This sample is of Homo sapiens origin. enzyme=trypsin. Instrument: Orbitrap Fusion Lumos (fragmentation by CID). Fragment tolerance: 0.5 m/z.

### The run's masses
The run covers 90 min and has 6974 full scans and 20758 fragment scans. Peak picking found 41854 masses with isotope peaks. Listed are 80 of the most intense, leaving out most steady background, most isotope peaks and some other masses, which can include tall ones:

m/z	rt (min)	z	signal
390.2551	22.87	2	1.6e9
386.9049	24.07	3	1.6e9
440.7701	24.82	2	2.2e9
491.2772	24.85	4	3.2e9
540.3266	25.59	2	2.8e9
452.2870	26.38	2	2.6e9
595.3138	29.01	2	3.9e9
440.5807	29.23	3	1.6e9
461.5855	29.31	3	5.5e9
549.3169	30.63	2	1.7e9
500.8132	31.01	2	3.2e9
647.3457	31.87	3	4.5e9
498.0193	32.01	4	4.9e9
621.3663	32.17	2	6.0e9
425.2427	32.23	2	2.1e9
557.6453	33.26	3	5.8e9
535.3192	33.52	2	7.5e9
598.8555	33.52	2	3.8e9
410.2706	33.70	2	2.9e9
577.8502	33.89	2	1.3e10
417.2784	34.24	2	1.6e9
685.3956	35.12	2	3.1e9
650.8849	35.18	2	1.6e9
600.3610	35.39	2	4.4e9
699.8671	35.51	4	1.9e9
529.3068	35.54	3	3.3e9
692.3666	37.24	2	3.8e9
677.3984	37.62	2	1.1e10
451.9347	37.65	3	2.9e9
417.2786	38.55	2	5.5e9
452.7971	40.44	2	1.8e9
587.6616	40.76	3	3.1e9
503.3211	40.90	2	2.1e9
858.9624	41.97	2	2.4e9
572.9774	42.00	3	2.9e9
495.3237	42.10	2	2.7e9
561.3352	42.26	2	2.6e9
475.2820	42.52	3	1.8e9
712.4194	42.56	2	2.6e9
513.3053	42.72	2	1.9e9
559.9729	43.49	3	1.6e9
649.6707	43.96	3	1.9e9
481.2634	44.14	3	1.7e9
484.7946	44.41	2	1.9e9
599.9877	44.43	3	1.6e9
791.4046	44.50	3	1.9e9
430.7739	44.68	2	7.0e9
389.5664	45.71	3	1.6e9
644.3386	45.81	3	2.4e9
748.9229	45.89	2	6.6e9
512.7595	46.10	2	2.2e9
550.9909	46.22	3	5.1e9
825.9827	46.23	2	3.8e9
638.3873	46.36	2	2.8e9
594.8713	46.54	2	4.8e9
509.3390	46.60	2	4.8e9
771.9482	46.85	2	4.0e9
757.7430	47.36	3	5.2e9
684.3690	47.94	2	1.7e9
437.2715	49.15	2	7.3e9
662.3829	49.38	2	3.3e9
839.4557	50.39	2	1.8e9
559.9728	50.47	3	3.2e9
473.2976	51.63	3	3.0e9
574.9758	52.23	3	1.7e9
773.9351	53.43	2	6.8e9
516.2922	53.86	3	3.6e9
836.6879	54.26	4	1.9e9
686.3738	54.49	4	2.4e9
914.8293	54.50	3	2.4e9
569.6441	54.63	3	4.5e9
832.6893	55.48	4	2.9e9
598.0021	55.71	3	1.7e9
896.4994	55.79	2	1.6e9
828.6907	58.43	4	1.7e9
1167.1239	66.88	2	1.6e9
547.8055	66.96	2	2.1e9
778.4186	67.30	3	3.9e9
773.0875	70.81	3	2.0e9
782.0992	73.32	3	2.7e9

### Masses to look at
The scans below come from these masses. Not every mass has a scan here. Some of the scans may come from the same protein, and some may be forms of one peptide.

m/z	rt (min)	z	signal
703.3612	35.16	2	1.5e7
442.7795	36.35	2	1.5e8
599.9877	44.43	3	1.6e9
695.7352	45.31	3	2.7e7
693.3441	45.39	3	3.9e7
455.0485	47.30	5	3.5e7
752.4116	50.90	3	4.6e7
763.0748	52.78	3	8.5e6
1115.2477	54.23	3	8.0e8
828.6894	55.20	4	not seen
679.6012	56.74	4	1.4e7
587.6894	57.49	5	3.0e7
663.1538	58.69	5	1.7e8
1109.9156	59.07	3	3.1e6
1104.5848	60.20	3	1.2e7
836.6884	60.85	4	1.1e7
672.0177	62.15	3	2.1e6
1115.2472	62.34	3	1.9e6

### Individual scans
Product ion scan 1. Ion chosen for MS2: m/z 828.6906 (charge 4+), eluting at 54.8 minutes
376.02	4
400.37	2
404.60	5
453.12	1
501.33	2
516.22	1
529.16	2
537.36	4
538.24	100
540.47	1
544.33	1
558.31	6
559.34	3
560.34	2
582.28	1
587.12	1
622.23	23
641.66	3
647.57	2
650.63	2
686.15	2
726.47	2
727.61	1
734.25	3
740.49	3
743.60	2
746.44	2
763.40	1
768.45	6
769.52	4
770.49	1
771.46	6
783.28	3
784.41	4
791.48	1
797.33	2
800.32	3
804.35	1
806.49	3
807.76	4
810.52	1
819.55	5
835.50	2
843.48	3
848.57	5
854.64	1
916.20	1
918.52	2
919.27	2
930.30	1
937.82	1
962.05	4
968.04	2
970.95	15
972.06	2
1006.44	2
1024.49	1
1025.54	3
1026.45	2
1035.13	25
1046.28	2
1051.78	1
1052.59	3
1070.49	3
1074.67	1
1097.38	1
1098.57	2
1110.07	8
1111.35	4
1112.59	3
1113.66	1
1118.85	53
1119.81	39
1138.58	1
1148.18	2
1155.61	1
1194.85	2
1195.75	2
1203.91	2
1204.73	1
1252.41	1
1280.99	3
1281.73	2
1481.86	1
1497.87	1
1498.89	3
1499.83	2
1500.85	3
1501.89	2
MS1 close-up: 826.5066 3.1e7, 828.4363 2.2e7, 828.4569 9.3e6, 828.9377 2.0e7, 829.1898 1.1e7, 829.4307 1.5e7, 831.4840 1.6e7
ID: [+229.1629]-GLTGPIGPP[+15.9949]GPAGAPGDK[+229.1629]GESGPSGPAGPTGAR, 25%; alternatively [+229.1629]-GLTGPIGPPGPAGAP[+15.9949]GDK[+229.1629]GESGPSGPAGPTGAR, 10%; alternatively none of these, 65%
These differ only in where the modification sits.
Annotated peaks (top candidate): b2 (400.37); y8 (726.47); y8 iso1 (727.61); b6 (768.45); y9 (783.28); y12-H2O (1006.44)

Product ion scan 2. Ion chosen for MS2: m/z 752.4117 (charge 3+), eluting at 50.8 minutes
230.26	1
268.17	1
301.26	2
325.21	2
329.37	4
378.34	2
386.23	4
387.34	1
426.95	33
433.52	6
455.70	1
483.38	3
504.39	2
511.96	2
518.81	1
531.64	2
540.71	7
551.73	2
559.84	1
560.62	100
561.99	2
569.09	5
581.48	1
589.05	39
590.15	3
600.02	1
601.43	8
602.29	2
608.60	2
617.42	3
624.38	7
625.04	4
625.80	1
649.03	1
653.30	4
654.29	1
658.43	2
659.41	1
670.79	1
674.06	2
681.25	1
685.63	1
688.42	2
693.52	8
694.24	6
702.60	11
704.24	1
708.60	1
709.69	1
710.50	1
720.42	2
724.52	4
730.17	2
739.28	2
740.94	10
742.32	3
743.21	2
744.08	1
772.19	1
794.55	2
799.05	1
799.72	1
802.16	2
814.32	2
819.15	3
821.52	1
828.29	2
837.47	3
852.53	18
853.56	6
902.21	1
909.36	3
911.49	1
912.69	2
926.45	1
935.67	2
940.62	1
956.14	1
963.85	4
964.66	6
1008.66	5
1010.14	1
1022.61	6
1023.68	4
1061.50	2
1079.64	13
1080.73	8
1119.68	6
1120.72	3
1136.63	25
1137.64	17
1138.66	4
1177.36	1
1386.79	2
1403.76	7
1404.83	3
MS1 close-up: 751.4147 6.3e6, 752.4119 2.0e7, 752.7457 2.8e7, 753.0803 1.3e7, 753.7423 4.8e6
ID: [+229.1629]-VGPP[+15.9949]GPSGNAGPP[+15.9949]GPPGPAGK[+229.1629], 70%; alternatively none of these, 30%
Annotated peaks: b1 (329.37); y6²⁺ (378.34); b2 (386.23); b2 iso1 (387.34); y7²⁺ (426.95); b3 (483.38); y3 (504.39); y9²⁺ (511.96); y10²⁺ (560.62); y11²⁺ (589.05); y4 (601.43); y4 iso1 (602.29); b12²⁺ (617.42); y12²⁺ (624.38); b5 (653.30); b5 iso1 (654.29); b13²⁺ (674.06); b14-H2O²⁺ (693.52); b14²⁺ (702.60); b17-H2O²⁺ (819.15); b7 (837.47); y7 (852.53); y7 iso1 (853.56); b9 (1008.66); y9 (1022.61); y9 iso1 (1023.68); b10 (1079.64); b10 iso1 (1080.73); y10 (1119.68); y10 iso1 (1120.72); b11 (1136.63); b11 iso1 (1137.64); b14 (1403.76); b14 iso1 (1404.83)

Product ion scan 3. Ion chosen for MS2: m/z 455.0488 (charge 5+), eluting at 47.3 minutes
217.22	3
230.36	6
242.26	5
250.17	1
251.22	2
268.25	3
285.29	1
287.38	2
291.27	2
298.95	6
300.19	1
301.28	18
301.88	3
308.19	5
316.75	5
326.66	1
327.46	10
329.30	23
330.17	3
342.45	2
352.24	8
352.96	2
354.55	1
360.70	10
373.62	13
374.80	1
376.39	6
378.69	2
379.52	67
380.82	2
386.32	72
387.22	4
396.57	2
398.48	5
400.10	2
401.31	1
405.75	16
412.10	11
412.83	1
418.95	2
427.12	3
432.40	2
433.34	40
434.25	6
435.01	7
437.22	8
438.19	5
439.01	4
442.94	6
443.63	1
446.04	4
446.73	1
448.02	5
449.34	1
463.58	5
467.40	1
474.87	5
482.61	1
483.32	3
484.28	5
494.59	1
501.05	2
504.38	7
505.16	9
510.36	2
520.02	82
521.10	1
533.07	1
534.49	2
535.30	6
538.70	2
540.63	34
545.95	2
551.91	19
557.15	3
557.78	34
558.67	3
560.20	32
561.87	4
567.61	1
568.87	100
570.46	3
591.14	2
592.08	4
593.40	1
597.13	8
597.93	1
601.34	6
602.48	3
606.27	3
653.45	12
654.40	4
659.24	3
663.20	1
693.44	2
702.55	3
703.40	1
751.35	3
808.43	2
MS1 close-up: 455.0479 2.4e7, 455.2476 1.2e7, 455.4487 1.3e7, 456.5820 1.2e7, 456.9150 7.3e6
ID: [+229.1629]-VGPP[+15.9949]GPSGNAGPP[+15.9949]GPP[+15.9949]GPAGK[+229.1629], 60%; alternatively none of these, 40%
Annotated peaks: a1 or y4²⁺ (301.28); b5²⁺ (327.46); b1 (329.30); y1 (376.39); b2 (386.32); b2 iso1 (387.22); y2 (433.34); y2 iso1 (434.25); b3 (483.32); y3 (504.38); y9²⁺ (520.02); b10²⁺ (540.63); y11²⁺ (597.13); b5 (653.45); b5 iso1 (654.40)

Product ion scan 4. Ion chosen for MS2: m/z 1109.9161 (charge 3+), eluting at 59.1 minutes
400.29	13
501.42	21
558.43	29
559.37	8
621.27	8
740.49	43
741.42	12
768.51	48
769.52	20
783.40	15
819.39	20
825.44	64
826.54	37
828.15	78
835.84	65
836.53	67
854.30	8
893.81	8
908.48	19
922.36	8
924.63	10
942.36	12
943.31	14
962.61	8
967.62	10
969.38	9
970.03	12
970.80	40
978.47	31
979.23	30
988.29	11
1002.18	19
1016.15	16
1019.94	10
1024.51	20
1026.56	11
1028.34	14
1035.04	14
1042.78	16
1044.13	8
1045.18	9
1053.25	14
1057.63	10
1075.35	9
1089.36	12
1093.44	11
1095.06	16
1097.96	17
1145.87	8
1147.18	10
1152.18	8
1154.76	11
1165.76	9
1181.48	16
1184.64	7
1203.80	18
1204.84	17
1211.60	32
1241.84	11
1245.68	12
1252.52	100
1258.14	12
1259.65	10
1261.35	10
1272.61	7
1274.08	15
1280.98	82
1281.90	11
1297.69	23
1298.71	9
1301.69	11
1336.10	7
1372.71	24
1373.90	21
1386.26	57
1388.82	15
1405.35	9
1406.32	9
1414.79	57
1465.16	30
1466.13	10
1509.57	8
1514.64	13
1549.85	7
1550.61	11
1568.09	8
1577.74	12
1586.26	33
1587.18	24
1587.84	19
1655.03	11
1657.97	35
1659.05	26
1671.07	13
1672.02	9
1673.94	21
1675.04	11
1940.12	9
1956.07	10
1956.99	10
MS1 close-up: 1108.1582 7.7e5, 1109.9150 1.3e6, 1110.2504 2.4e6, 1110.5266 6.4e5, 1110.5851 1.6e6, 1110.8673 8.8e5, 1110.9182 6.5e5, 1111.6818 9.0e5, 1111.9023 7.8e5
ID: [+229.1629]-GLTGPIGPP[+15.9949]GPAGAP[+15.9949]GDK[+229.1629]GESGPSGPAGPTGAR, 70%; alternatively none of these, 30%
Annotated peaks: b2 (400.29); b3 or y5 (501.42); b4 or y6 (558.43); b6 (768.51); b6 iso1 (769.52); y9 (783.40); b7 (825.44); b7 iso1 (826.54); y16²⁺ (828.15); y27³⁺ (854.30); y11 (967.62); y19²⁺ (970.80); b18²⁺ (1016.15); y12 (1024.51); y24²⁺ (1147.18); b22²⁺ (1181.48); y25²⁺ (1203.80); y26²⁺ (1252.52); y27²⁺ (1280.98); y15 (1297.69); y15 iso1 (1298.71); b25²⁺ (1301.69); b14 (1388.82); b28-H2O²⁺ or y30-H2O²⁺ (1405.35); y31²⁺ (1465.16); y16 (1655.03); b17 (1673.94); b17 iso1 (1675.04); y19 (1940.12)

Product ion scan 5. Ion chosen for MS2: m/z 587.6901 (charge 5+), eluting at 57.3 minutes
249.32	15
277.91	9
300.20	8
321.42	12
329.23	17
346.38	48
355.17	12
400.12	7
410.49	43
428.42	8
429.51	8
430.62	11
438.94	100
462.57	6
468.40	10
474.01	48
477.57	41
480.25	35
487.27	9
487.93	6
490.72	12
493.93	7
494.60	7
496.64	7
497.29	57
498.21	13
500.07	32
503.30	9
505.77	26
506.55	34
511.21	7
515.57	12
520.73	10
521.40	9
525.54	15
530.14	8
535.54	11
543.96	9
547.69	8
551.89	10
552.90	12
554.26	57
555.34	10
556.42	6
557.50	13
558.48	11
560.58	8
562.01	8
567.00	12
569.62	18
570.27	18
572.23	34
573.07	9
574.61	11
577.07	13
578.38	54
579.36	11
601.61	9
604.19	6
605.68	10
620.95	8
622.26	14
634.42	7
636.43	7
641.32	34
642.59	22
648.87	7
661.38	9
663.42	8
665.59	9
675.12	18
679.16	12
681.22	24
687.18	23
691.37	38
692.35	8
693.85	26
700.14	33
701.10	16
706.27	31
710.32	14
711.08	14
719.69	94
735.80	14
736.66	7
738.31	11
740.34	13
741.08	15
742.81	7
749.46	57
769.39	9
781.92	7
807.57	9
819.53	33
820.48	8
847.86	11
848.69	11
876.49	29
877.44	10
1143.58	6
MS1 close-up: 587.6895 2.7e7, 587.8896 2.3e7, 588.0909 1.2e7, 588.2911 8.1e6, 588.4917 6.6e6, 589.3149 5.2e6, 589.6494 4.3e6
ID: [+229.1629]-GFSGLQGPP[+15.9949]GPP[+15.9949]GSP[+15.9949]GEQGPSGASGPAGPR, 70%; alternatively none of these, 30%
Annotated peaks: y5²⁺ (249.32); y6²⁺ (277.91); y7²⁺ (321.42); y3 (329.23); y4 (400.12); y5-NH3 (480.25); y5 (497.29); y5 iso1 (498.21); b3-H2O (503.30); y12²⁺ (505.77); y6 (554.26); y6 iso1 (555.34); b4 (578.38); b4 iso1 (579.36); y14²⁺ (634.42); y7 (641.32); b5 (691.37); b5 iso1 (692.35); y16²⁺ (719.69); y9 (769.39); b6 (819.53); b6 iso1 (820.48); y19²⁺ (847.86); b7 (876.49); b7 iso1 (877.44); b10 (1143.58)

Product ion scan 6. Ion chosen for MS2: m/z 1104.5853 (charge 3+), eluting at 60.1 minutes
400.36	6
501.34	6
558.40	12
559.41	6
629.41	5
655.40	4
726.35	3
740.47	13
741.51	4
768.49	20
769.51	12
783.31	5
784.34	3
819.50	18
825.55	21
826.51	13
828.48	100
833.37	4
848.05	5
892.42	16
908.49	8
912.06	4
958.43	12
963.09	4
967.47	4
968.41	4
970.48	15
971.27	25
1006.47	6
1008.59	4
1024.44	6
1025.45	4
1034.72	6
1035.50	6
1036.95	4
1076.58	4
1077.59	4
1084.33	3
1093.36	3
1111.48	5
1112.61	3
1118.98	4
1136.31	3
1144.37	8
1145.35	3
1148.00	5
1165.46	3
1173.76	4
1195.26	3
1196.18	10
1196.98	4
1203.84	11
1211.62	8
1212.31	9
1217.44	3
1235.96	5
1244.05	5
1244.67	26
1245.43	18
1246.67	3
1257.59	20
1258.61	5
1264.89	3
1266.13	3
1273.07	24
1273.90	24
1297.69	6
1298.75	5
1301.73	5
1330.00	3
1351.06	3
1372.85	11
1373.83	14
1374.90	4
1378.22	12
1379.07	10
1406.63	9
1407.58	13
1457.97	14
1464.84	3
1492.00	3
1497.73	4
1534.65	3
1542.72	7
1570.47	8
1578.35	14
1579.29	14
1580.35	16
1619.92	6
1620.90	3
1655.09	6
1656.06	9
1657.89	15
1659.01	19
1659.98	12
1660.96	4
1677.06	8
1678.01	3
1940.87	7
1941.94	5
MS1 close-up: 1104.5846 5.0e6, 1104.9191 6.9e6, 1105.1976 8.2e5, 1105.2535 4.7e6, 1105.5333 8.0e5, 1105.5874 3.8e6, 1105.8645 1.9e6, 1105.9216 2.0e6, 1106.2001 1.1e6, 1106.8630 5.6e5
ID: [+229.1629]-GLTGPIGPPGPAGAP[+15.9949]GDK[+229.1629]GESGPSGPAGPTGAR, 70%; alternatively none of these, 30%
Annotated peaks: b2 (400.36); b4 or y6 (558.40); y7 (629.41); b5 (655.40); y8 (726.35); b6 (768.49); b6 iso1 (769.51); b7 (825.55); b7 iso1 (826.51); y11 (967.47); y19²⁺ (970.48); y12 (1024.44); y12 iso1 (1025.45); y21²⁺ (1034.72); b10 (1076.58); y13 (1111.48); y13 iso1 (1112.61); b11 (1173.76); y27²⁺ (1273.07); y15 (1297.69); y15 iso1 (1298.75); b13 (1301.73); b14 (1372.85); y30²⁺ or b28²⁺ (1406.63); b17 (1657.89); b17 iso1 (1659.01)

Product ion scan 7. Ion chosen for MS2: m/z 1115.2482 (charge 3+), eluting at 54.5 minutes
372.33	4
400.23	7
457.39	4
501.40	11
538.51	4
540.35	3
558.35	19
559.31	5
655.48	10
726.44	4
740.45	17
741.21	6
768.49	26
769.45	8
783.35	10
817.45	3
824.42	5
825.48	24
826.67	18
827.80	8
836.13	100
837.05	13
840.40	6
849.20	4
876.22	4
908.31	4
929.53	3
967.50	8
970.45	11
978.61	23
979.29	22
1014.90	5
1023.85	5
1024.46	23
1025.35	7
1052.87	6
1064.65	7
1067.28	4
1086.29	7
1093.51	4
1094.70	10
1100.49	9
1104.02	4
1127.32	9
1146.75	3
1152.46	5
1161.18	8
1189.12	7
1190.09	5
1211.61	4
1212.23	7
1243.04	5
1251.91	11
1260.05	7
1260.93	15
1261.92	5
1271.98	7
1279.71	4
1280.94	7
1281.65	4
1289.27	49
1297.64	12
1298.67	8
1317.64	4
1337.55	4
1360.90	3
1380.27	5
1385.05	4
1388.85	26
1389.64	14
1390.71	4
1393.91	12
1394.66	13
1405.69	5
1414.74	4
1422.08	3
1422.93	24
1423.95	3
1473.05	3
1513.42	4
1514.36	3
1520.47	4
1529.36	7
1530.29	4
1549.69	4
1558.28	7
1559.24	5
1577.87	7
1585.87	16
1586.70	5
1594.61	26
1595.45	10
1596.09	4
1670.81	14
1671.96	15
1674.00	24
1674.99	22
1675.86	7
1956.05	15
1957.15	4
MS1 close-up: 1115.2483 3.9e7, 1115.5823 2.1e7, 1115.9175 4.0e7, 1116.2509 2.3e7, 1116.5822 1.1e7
ID: no confident match

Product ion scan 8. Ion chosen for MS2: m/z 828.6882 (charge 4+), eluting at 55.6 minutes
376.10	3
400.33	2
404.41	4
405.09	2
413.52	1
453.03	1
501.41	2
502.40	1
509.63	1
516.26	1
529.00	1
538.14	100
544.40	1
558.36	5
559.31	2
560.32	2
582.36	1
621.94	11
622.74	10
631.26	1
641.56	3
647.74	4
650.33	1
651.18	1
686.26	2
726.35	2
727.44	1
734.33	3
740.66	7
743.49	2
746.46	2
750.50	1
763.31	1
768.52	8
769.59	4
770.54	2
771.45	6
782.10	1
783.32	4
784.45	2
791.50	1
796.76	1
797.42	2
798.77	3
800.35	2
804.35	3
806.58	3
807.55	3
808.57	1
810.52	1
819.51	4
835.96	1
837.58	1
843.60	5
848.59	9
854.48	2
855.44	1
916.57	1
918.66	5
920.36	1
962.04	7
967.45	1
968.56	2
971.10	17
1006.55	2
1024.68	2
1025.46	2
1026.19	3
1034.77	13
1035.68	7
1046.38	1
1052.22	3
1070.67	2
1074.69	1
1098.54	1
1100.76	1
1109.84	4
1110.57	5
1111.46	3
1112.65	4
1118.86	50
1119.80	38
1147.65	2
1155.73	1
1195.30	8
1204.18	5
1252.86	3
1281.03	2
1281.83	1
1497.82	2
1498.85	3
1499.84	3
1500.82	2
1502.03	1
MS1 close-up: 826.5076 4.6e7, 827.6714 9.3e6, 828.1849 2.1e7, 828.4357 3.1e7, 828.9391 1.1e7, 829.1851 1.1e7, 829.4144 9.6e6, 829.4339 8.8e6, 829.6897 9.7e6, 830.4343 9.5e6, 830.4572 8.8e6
ID: [+229.1629]-GLTGPIGPP[+15.9949]GPAGAPGDK[+229.1629]GESGPSGPAGPTGAR, 20%; alternatively [+229.1629]-GLTGPIGPPGPAGAP[+15.9949]GDK[+229.1629]GESGPSGPAGPTGAR, 15%; alternatively none of these, 65%
These differ only in where the modification sits.
Annotated peaks (top candidate): y4 (404.41); b12-H2O²⁺ (621.94); y8 (726.35); y8 iso1 (727.44); b6 (768.52); b6 iso1 (769.59); y9 (783.32); y9 iso1 (784.45); b7-H2O (807.55); b7-H2O iso1 (808.57); b9 (1035.68); y23²⁺ (1110.57)

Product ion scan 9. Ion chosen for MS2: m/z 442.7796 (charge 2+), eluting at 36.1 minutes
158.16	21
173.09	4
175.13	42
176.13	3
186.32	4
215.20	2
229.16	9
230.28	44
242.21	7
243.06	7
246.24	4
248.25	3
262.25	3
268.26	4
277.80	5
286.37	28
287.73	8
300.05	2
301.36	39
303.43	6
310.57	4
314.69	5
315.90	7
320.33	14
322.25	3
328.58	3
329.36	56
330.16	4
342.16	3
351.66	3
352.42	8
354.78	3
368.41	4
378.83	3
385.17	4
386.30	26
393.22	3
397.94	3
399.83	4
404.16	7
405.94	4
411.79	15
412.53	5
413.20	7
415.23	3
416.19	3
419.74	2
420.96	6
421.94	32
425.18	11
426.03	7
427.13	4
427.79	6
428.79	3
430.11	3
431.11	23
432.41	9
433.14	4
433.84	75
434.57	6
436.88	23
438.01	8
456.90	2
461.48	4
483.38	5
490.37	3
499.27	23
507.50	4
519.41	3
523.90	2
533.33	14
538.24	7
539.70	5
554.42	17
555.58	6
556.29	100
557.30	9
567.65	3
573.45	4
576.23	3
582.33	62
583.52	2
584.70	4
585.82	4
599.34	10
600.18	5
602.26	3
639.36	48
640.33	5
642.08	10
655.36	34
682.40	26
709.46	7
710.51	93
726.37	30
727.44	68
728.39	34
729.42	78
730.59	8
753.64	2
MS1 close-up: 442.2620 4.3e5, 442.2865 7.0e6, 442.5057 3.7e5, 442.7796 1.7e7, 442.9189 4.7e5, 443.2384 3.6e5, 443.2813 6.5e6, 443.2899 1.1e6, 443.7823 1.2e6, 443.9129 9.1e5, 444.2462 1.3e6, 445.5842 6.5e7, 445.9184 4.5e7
ID: [+229.1629]-VGPVGAR, 95%
Annotated peaks: y1-NH3 (158.16); y1 (175.13); y2-NH3 (229.16); y2 (246.24); a1 (301.36); b1 (329.36); y4-NH3 (385.17); b2 (386.30); prec-H2O²⁺ (433.84); b3 (483.38); y5 (499.27); a4 (554.42); y6 (556.29); y6 iso1 (557.30); b4 (582.33); b4 iso1 (583.52); b5 (639.36); b5 iso1 (640.33); a6 (682.40); b6 (710.51)

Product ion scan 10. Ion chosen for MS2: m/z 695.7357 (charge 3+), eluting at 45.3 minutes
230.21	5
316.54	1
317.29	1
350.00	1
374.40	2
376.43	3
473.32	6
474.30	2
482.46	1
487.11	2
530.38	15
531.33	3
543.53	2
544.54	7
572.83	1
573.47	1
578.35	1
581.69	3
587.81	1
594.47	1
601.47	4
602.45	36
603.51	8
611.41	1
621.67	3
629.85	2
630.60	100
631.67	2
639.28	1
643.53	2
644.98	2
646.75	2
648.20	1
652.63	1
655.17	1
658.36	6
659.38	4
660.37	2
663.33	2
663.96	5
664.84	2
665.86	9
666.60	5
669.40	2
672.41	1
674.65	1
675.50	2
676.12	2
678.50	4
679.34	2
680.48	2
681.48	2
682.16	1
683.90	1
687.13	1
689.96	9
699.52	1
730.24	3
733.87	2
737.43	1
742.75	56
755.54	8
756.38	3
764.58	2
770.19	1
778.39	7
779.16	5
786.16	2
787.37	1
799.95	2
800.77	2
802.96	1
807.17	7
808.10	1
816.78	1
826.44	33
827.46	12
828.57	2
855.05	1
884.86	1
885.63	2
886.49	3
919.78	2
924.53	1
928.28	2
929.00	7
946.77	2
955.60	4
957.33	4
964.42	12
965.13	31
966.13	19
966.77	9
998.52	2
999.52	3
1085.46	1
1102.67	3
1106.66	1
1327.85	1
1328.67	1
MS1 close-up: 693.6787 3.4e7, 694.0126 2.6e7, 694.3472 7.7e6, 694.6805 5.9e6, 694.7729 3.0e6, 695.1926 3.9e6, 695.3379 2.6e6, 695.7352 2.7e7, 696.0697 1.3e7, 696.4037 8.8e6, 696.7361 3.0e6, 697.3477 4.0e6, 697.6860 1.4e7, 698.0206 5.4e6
ID: [+229.1629]-SGLDGAK[+229.1629]GDAGPAGPK[+229.1629], 99%
Annotated peaks: y1 (376.43); y2 (473.32); y2 iso1 (474.30); y3 (530.38); y3 iso1 (531.33); b7²⁺ (544.54); y4 (601.47); b4 (602.45); b4 iso1 (603.51); b9²⁺ (630.60); b10²⁺ (665.86); y10²⁺ (678.50); y5-NH3 (681.48); prec-H2O³⁺ (689.96); b6 (730.24); y12²⁺ (742.75); y6 (755.54); y6 iso1 (756.38); b13²⁺ (778.39); y13²⁺ (799.95); b14²⁺ (807.17); y7 (826.44); y7 iso1 (827.46)

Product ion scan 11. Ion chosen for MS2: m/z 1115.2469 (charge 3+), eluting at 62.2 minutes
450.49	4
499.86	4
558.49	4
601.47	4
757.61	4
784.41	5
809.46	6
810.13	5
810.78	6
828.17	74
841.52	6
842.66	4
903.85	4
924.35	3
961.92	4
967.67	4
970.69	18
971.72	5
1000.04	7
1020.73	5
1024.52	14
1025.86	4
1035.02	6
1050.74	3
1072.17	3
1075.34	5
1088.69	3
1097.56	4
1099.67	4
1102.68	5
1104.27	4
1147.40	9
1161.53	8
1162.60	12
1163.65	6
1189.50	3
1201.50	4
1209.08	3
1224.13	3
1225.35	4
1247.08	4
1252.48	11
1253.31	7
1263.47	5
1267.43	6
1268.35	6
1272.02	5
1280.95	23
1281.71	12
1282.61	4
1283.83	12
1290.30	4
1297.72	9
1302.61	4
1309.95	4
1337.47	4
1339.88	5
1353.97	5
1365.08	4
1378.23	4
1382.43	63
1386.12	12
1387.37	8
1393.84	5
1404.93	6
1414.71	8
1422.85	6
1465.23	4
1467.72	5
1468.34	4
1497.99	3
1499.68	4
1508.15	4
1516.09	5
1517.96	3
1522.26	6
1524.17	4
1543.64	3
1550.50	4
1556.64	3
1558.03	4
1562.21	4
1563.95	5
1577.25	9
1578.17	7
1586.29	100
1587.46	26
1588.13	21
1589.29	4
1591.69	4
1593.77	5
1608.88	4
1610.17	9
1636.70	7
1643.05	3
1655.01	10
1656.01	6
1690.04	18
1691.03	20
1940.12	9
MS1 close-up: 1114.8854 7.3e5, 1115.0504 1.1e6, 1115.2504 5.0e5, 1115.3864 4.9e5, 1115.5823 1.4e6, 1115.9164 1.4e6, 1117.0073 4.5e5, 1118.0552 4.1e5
ID: [+229.1629]-GLTGP[+15.9949]IGPP[+15.9949]GPAGAP[+15.9949]GDK[+229.1629]GESGPSGPAGPTGAR, 35%; alternatively none of these, 65%
Annotated peaks: y16²⁺ (828.17); b7 (841.52); y11 (967.67); y19²⁺ (970.69); y12 or b18²⁺ (1024.52); y24²⁺ (1147.40); y26²⁺ (1252.48); y27²⁺ (1280.95); y15 (1297.72); b25²⁺ (1309.95); y28²⁺ (1337.47); b14 (1404.93); b15 (1517.96); y16 (1655.01); y16 iso1 (1656.01); b17 (1690.04); b17 iso1 (1691.03); y19 (1940.12)

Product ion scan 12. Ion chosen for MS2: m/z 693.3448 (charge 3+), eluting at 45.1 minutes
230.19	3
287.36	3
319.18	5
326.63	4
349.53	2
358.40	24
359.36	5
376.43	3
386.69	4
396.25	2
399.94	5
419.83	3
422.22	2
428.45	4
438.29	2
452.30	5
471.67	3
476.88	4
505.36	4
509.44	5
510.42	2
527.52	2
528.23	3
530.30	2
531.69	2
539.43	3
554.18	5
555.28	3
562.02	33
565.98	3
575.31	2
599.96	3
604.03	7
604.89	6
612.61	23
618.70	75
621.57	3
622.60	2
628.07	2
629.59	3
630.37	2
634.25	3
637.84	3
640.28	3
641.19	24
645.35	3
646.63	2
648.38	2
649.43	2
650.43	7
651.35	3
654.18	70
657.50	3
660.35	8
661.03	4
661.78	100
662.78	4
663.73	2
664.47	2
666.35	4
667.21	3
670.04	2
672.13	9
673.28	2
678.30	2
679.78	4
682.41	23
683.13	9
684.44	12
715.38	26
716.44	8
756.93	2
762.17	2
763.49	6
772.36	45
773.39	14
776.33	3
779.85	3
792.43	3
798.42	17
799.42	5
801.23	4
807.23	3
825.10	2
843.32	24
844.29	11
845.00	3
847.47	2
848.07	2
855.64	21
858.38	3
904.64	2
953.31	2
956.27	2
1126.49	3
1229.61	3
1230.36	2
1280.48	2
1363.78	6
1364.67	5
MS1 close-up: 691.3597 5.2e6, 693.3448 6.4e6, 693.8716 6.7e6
ID: [+229.1629]-GPP[+15.9949]GPM[+15.9949]GPP[+15.9949]GLAGPP[+15.9949]GESGR, 40%; alternatively [+229.1629]-GPP[+15.9949]GP[+15.9949]MGPP[+15.9949]GLAGPP[+15.9949]GESGR, 25%; alternatively none of these, 35%
These differ only in where the modification sits.
Annotated peaks (top candidate): b1 (287.36); y3 (319.18); y7²⁺ (358.40); y5 (505.36); b10²⁺ (562.02); y13²⁺ (612.61); b11²⁺ (618.70); y14²⁺ (641.19); b12²⁺ (654.18); b13²⁺ (682.41); y7 (715.38); y7 iso1 (716.44); y8 (772.36); y8 iso1 (773.39); b6 (798.42); b6 iso1 (799.42); y9 (843.32); y9 iso1 (844.29); y18²⁺ (848.07); b7 (855.64); y12 (1126.49); b13 (1363.78); b13 iso1 (1364.67)

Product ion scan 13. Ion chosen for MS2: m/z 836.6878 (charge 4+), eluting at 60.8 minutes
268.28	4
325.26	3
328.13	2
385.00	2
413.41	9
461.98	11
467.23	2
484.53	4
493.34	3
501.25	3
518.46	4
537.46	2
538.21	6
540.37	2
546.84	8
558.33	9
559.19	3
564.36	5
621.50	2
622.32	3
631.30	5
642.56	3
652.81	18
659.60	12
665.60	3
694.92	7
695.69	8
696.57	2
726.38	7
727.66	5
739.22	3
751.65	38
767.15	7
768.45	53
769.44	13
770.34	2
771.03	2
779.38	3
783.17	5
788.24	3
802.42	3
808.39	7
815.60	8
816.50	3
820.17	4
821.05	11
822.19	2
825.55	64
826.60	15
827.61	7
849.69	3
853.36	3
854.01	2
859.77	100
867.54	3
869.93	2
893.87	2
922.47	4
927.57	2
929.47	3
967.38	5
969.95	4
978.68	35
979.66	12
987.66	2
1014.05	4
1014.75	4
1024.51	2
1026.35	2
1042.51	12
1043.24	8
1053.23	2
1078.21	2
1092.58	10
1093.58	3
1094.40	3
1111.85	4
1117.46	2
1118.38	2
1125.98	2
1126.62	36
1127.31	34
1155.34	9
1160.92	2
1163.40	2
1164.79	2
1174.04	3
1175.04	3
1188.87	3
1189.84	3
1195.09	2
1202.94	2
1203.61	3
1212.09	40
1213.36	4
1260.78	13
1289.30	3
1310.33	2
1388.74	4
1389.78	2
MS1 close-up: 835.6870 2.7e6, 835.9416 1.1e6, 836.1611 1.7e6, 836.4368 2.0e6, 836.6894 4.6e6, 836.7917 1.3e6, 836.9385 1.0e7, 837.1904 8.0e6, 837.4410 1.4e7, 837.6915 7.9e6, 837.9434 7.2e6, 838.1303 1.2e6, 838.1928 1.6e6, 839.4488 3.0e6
ID: no reliable match

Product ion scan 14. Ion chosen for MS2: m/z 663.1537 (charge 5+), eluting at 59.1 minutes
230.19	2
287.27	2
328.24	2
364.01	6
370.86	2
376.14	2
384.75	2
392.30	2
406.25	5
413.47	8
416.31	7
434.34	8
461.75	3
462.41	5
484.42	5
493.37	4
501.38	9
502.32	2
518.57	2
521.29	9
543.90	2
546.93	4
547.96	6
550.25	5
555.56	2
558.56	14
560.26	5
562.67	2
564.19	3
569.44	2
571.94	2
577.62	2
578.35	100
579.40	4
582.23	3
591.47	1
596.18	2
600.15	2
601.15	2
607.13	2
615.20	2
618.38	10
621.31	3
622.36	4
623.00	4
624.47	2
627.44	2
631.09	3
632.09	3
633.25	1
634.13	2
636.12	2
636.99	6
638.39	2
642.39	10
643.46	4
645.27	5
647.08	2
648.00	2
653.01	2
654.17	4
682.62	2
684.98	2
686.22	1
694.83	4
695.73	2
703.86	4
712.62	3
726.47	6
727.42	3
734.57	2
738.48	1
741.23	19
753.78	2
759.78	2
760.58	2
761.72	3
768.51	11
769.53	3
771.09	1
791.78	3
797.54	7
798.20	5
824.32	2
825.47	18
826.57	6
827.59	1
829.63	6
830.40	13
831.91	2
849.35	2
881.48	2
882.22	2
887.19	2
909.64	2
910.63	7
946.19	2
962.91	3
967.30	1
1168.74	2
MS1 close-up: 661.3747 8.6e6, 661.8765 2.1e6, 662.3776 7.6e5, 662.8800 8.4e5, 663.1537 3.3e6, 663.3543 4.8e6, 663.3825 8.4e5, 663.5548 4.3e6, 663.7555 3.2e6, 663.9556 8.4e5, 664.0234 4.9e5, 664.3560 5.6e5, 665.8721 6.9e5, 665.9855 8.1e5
ID: [+229.1629]-GLTGPIGPP[+15.9949]GPAGAPGDK[+229.1629]GESGPSGPAGPTGAR, 35%; alternatively none of these, 65%
Annotated peaks: b1 (287.27); y5 or b3 (501.38); b4 or y6 (558.56); y19³⁺ (642.39); y8 (726.47); y8 iso1 (727.42); b6 (768.51); b6 iso1 (769.53); b7 (825.47); b7 iso1 (826.57)

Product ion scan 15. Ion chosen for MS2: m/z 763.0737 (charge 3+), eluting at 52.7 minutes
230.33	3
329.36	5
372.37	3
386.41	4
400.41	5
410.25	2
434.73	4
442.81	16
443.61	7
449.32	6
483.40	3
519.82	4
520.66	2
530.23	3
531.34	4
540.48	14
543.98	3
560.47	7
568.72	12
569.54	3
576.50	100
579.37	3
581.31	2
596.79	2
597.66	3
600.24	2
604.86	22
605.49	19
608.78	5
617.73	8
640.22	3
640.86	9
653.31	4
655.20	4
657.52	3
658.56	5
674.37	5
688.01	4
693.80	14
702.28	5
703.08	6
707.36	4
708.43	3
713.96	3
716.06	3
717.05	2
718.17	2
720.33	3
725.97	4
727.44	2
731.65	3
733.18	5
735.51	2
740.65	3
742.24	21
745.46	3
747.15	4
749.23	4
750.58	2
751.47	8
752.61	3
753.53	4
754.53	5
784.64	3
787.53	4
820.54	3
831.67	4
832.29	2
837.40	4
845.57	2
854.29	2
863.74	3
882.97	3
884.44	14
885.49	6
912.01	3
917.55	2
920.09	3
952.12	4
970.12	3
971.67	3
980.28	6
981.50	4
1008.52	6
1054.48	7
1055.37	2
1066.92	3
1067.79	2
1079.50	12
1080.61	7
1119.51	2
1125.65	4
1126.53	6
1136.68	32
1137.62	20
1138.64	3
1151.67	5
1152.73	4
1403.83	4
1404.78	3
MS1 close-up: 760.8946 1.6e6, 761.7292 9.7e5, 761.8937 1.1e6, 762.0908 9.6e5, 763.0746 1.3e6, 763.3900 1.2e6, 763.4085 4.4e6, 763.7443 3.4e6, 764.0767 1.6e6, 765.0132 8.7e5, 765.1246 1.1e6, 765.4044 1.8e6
ID: unknown

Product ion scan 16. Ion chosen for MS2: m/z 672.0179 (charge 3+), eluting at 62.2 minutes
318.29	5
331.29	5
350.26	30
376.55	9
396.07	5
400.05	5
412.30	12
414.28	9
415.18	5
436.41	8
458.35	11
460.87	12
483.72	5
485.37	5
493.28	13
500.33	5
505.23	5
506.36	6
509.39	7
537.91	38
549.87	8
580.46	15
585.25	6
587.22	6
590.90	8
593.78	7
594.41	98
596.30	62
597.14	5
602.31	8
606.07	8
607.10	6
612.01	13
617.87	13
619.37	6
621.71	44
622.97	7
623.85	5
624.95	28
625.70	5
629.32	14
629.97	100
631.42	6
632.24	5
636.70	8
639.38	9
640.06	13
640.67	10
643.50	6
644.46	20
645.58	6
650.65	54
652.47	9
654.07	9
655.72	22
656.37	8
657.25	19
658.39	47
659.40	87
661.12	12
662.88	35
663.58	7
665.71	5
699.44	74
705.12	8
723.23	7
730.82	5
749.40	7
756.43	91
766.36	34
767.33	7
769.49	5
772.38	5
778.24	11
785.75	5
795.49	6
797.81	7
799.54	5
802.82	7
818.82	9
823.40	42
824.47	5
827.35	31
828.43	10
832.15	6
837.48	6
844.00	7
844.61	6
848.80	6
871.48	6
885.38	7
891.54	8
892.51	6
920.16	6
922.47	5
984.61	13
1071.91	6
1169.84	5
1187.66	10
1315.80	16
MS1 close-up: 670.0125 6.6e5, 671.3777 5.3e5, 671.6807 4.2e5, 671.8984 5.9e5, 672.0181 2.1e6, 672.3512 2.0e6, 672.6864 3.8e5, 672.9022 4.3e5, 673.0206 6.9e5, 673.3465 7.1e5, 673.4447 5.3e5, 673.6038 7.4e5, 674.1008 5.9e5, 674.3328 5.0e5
ID: [+229.1629]-GPPGPMGPPGLAGPPGESGR, 99%
Annotated peaks: y7²⁺ (350.26); b7²⁺ (412.30); y9²⁺ (414.28); b8²⁺ (460.87); y5 (505.23); b10²⁺ (537.91); b11²⁺ (594.41); y13²⁺ (596.30); y6 (602.31); y14²⁺ (624.95); b12²⁺ (629.97); b13²⁺ (658.39); y7 (699.44); y8 (756.43); b6 (766.36); b7 (823.40); b7 iso1 (824.47); y9 (827.35); y9 iso1 (828.43); b11 (1187.66); b13 (1315.80)

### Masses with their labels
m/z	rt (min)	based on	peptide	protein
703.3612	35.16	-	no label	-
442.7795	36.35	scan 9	[+229.1629]-VGPVGAR	COL1A1 (or a close relative)
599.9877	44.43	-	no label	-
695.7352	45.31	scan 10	[+229.1629]-SGLDGAK[+229.1629]GDAGPAGPK[+229.1629]	COL1A1
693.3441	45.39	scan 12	[+229.1629]-GPP[+15.9949]GPM[+15.9949]GPP[+15.9949]GLAGPP[+15.9949]GESGR (only a guess)	COL1A1, if the peptide is right
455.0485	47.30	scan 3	[+229.1629]-VGPP[+15.9949]GPSGNAGPP[+15.9949]GPP[+15.9949]GPAGK[+229.1629] (uncertain)	COL1A1, if the peptide is right
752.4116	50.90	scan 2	[+229.1629]-VGPP[+15.9949]GPSGNAGPP[+15.9949]GPPGPAGK[+229.1629] (uncertain)	COL1A1, if the peptide is right
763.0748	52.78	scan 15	no label	-
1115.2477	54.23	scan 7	no label	-
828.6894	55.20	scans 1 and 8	[+229.1629]-GLTGPIGPP[+15.9949]GPAGAPGDK[+229.1629]GESGPSGPAGPTGAR (only a guess)	COL1A1, if the peptide is right
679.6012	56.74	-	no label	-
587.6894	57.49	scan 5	[+229.1629]-GFSGLQGPP[+15.9949]GPP[+15.9949]GSP[+15.9949]GEQGPSGASGPAGPR (uncertain)	COL1A1, if the peptide is right
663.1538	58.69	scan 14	[+229.1629]-GLTGPIGPP[+15.9949]GPAGAPGDK[+229.1629]GESGPSGPAGPTGAR (only a guess)	COL1A1, if the peptide is right
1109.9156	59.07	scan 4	[+229.1629]-GLTGPIGPP[+15.9949]GPAGAP[+15.9949]GDK[+229.1629]GESGPSGPAGPTGAR (uncertain)	COL1A1, if the peptide is right
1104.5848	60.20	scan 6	[+229.1629]-GLTGPIGPPGPAGAP[+15.9949]GDK[+229.1629]GESGPSGPAGPTGAR (uncertain)	COL1A1, if the peptide is right
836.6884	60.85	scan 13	no label	-
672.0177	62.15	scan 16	[+229.1629]-GPPGPMGPPGLAGPPGESGR	COL1A1
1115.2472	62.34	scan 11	[+229.1629]-GLTGP[+15.9949]IGPP[+15.9949]GPAGAP[+15.9949]GDK[+229.1629]GESGPSGPAGPTGAR (only a guess)	COL1A1, if the peptide is right

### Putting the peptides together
- Scans 9, 10 and 16: 3 peptides of Collagen alpha-1(I) chain (COL1A1, P02452). These scans cover residues 271-286, 995-1014 and 1078-1084 of its 1464 residues. 1 of the peptides could also come from a close relative. Scans 1, 2, 3, 4, 5, 6, 8, 11, 12 and 14 may belong here too.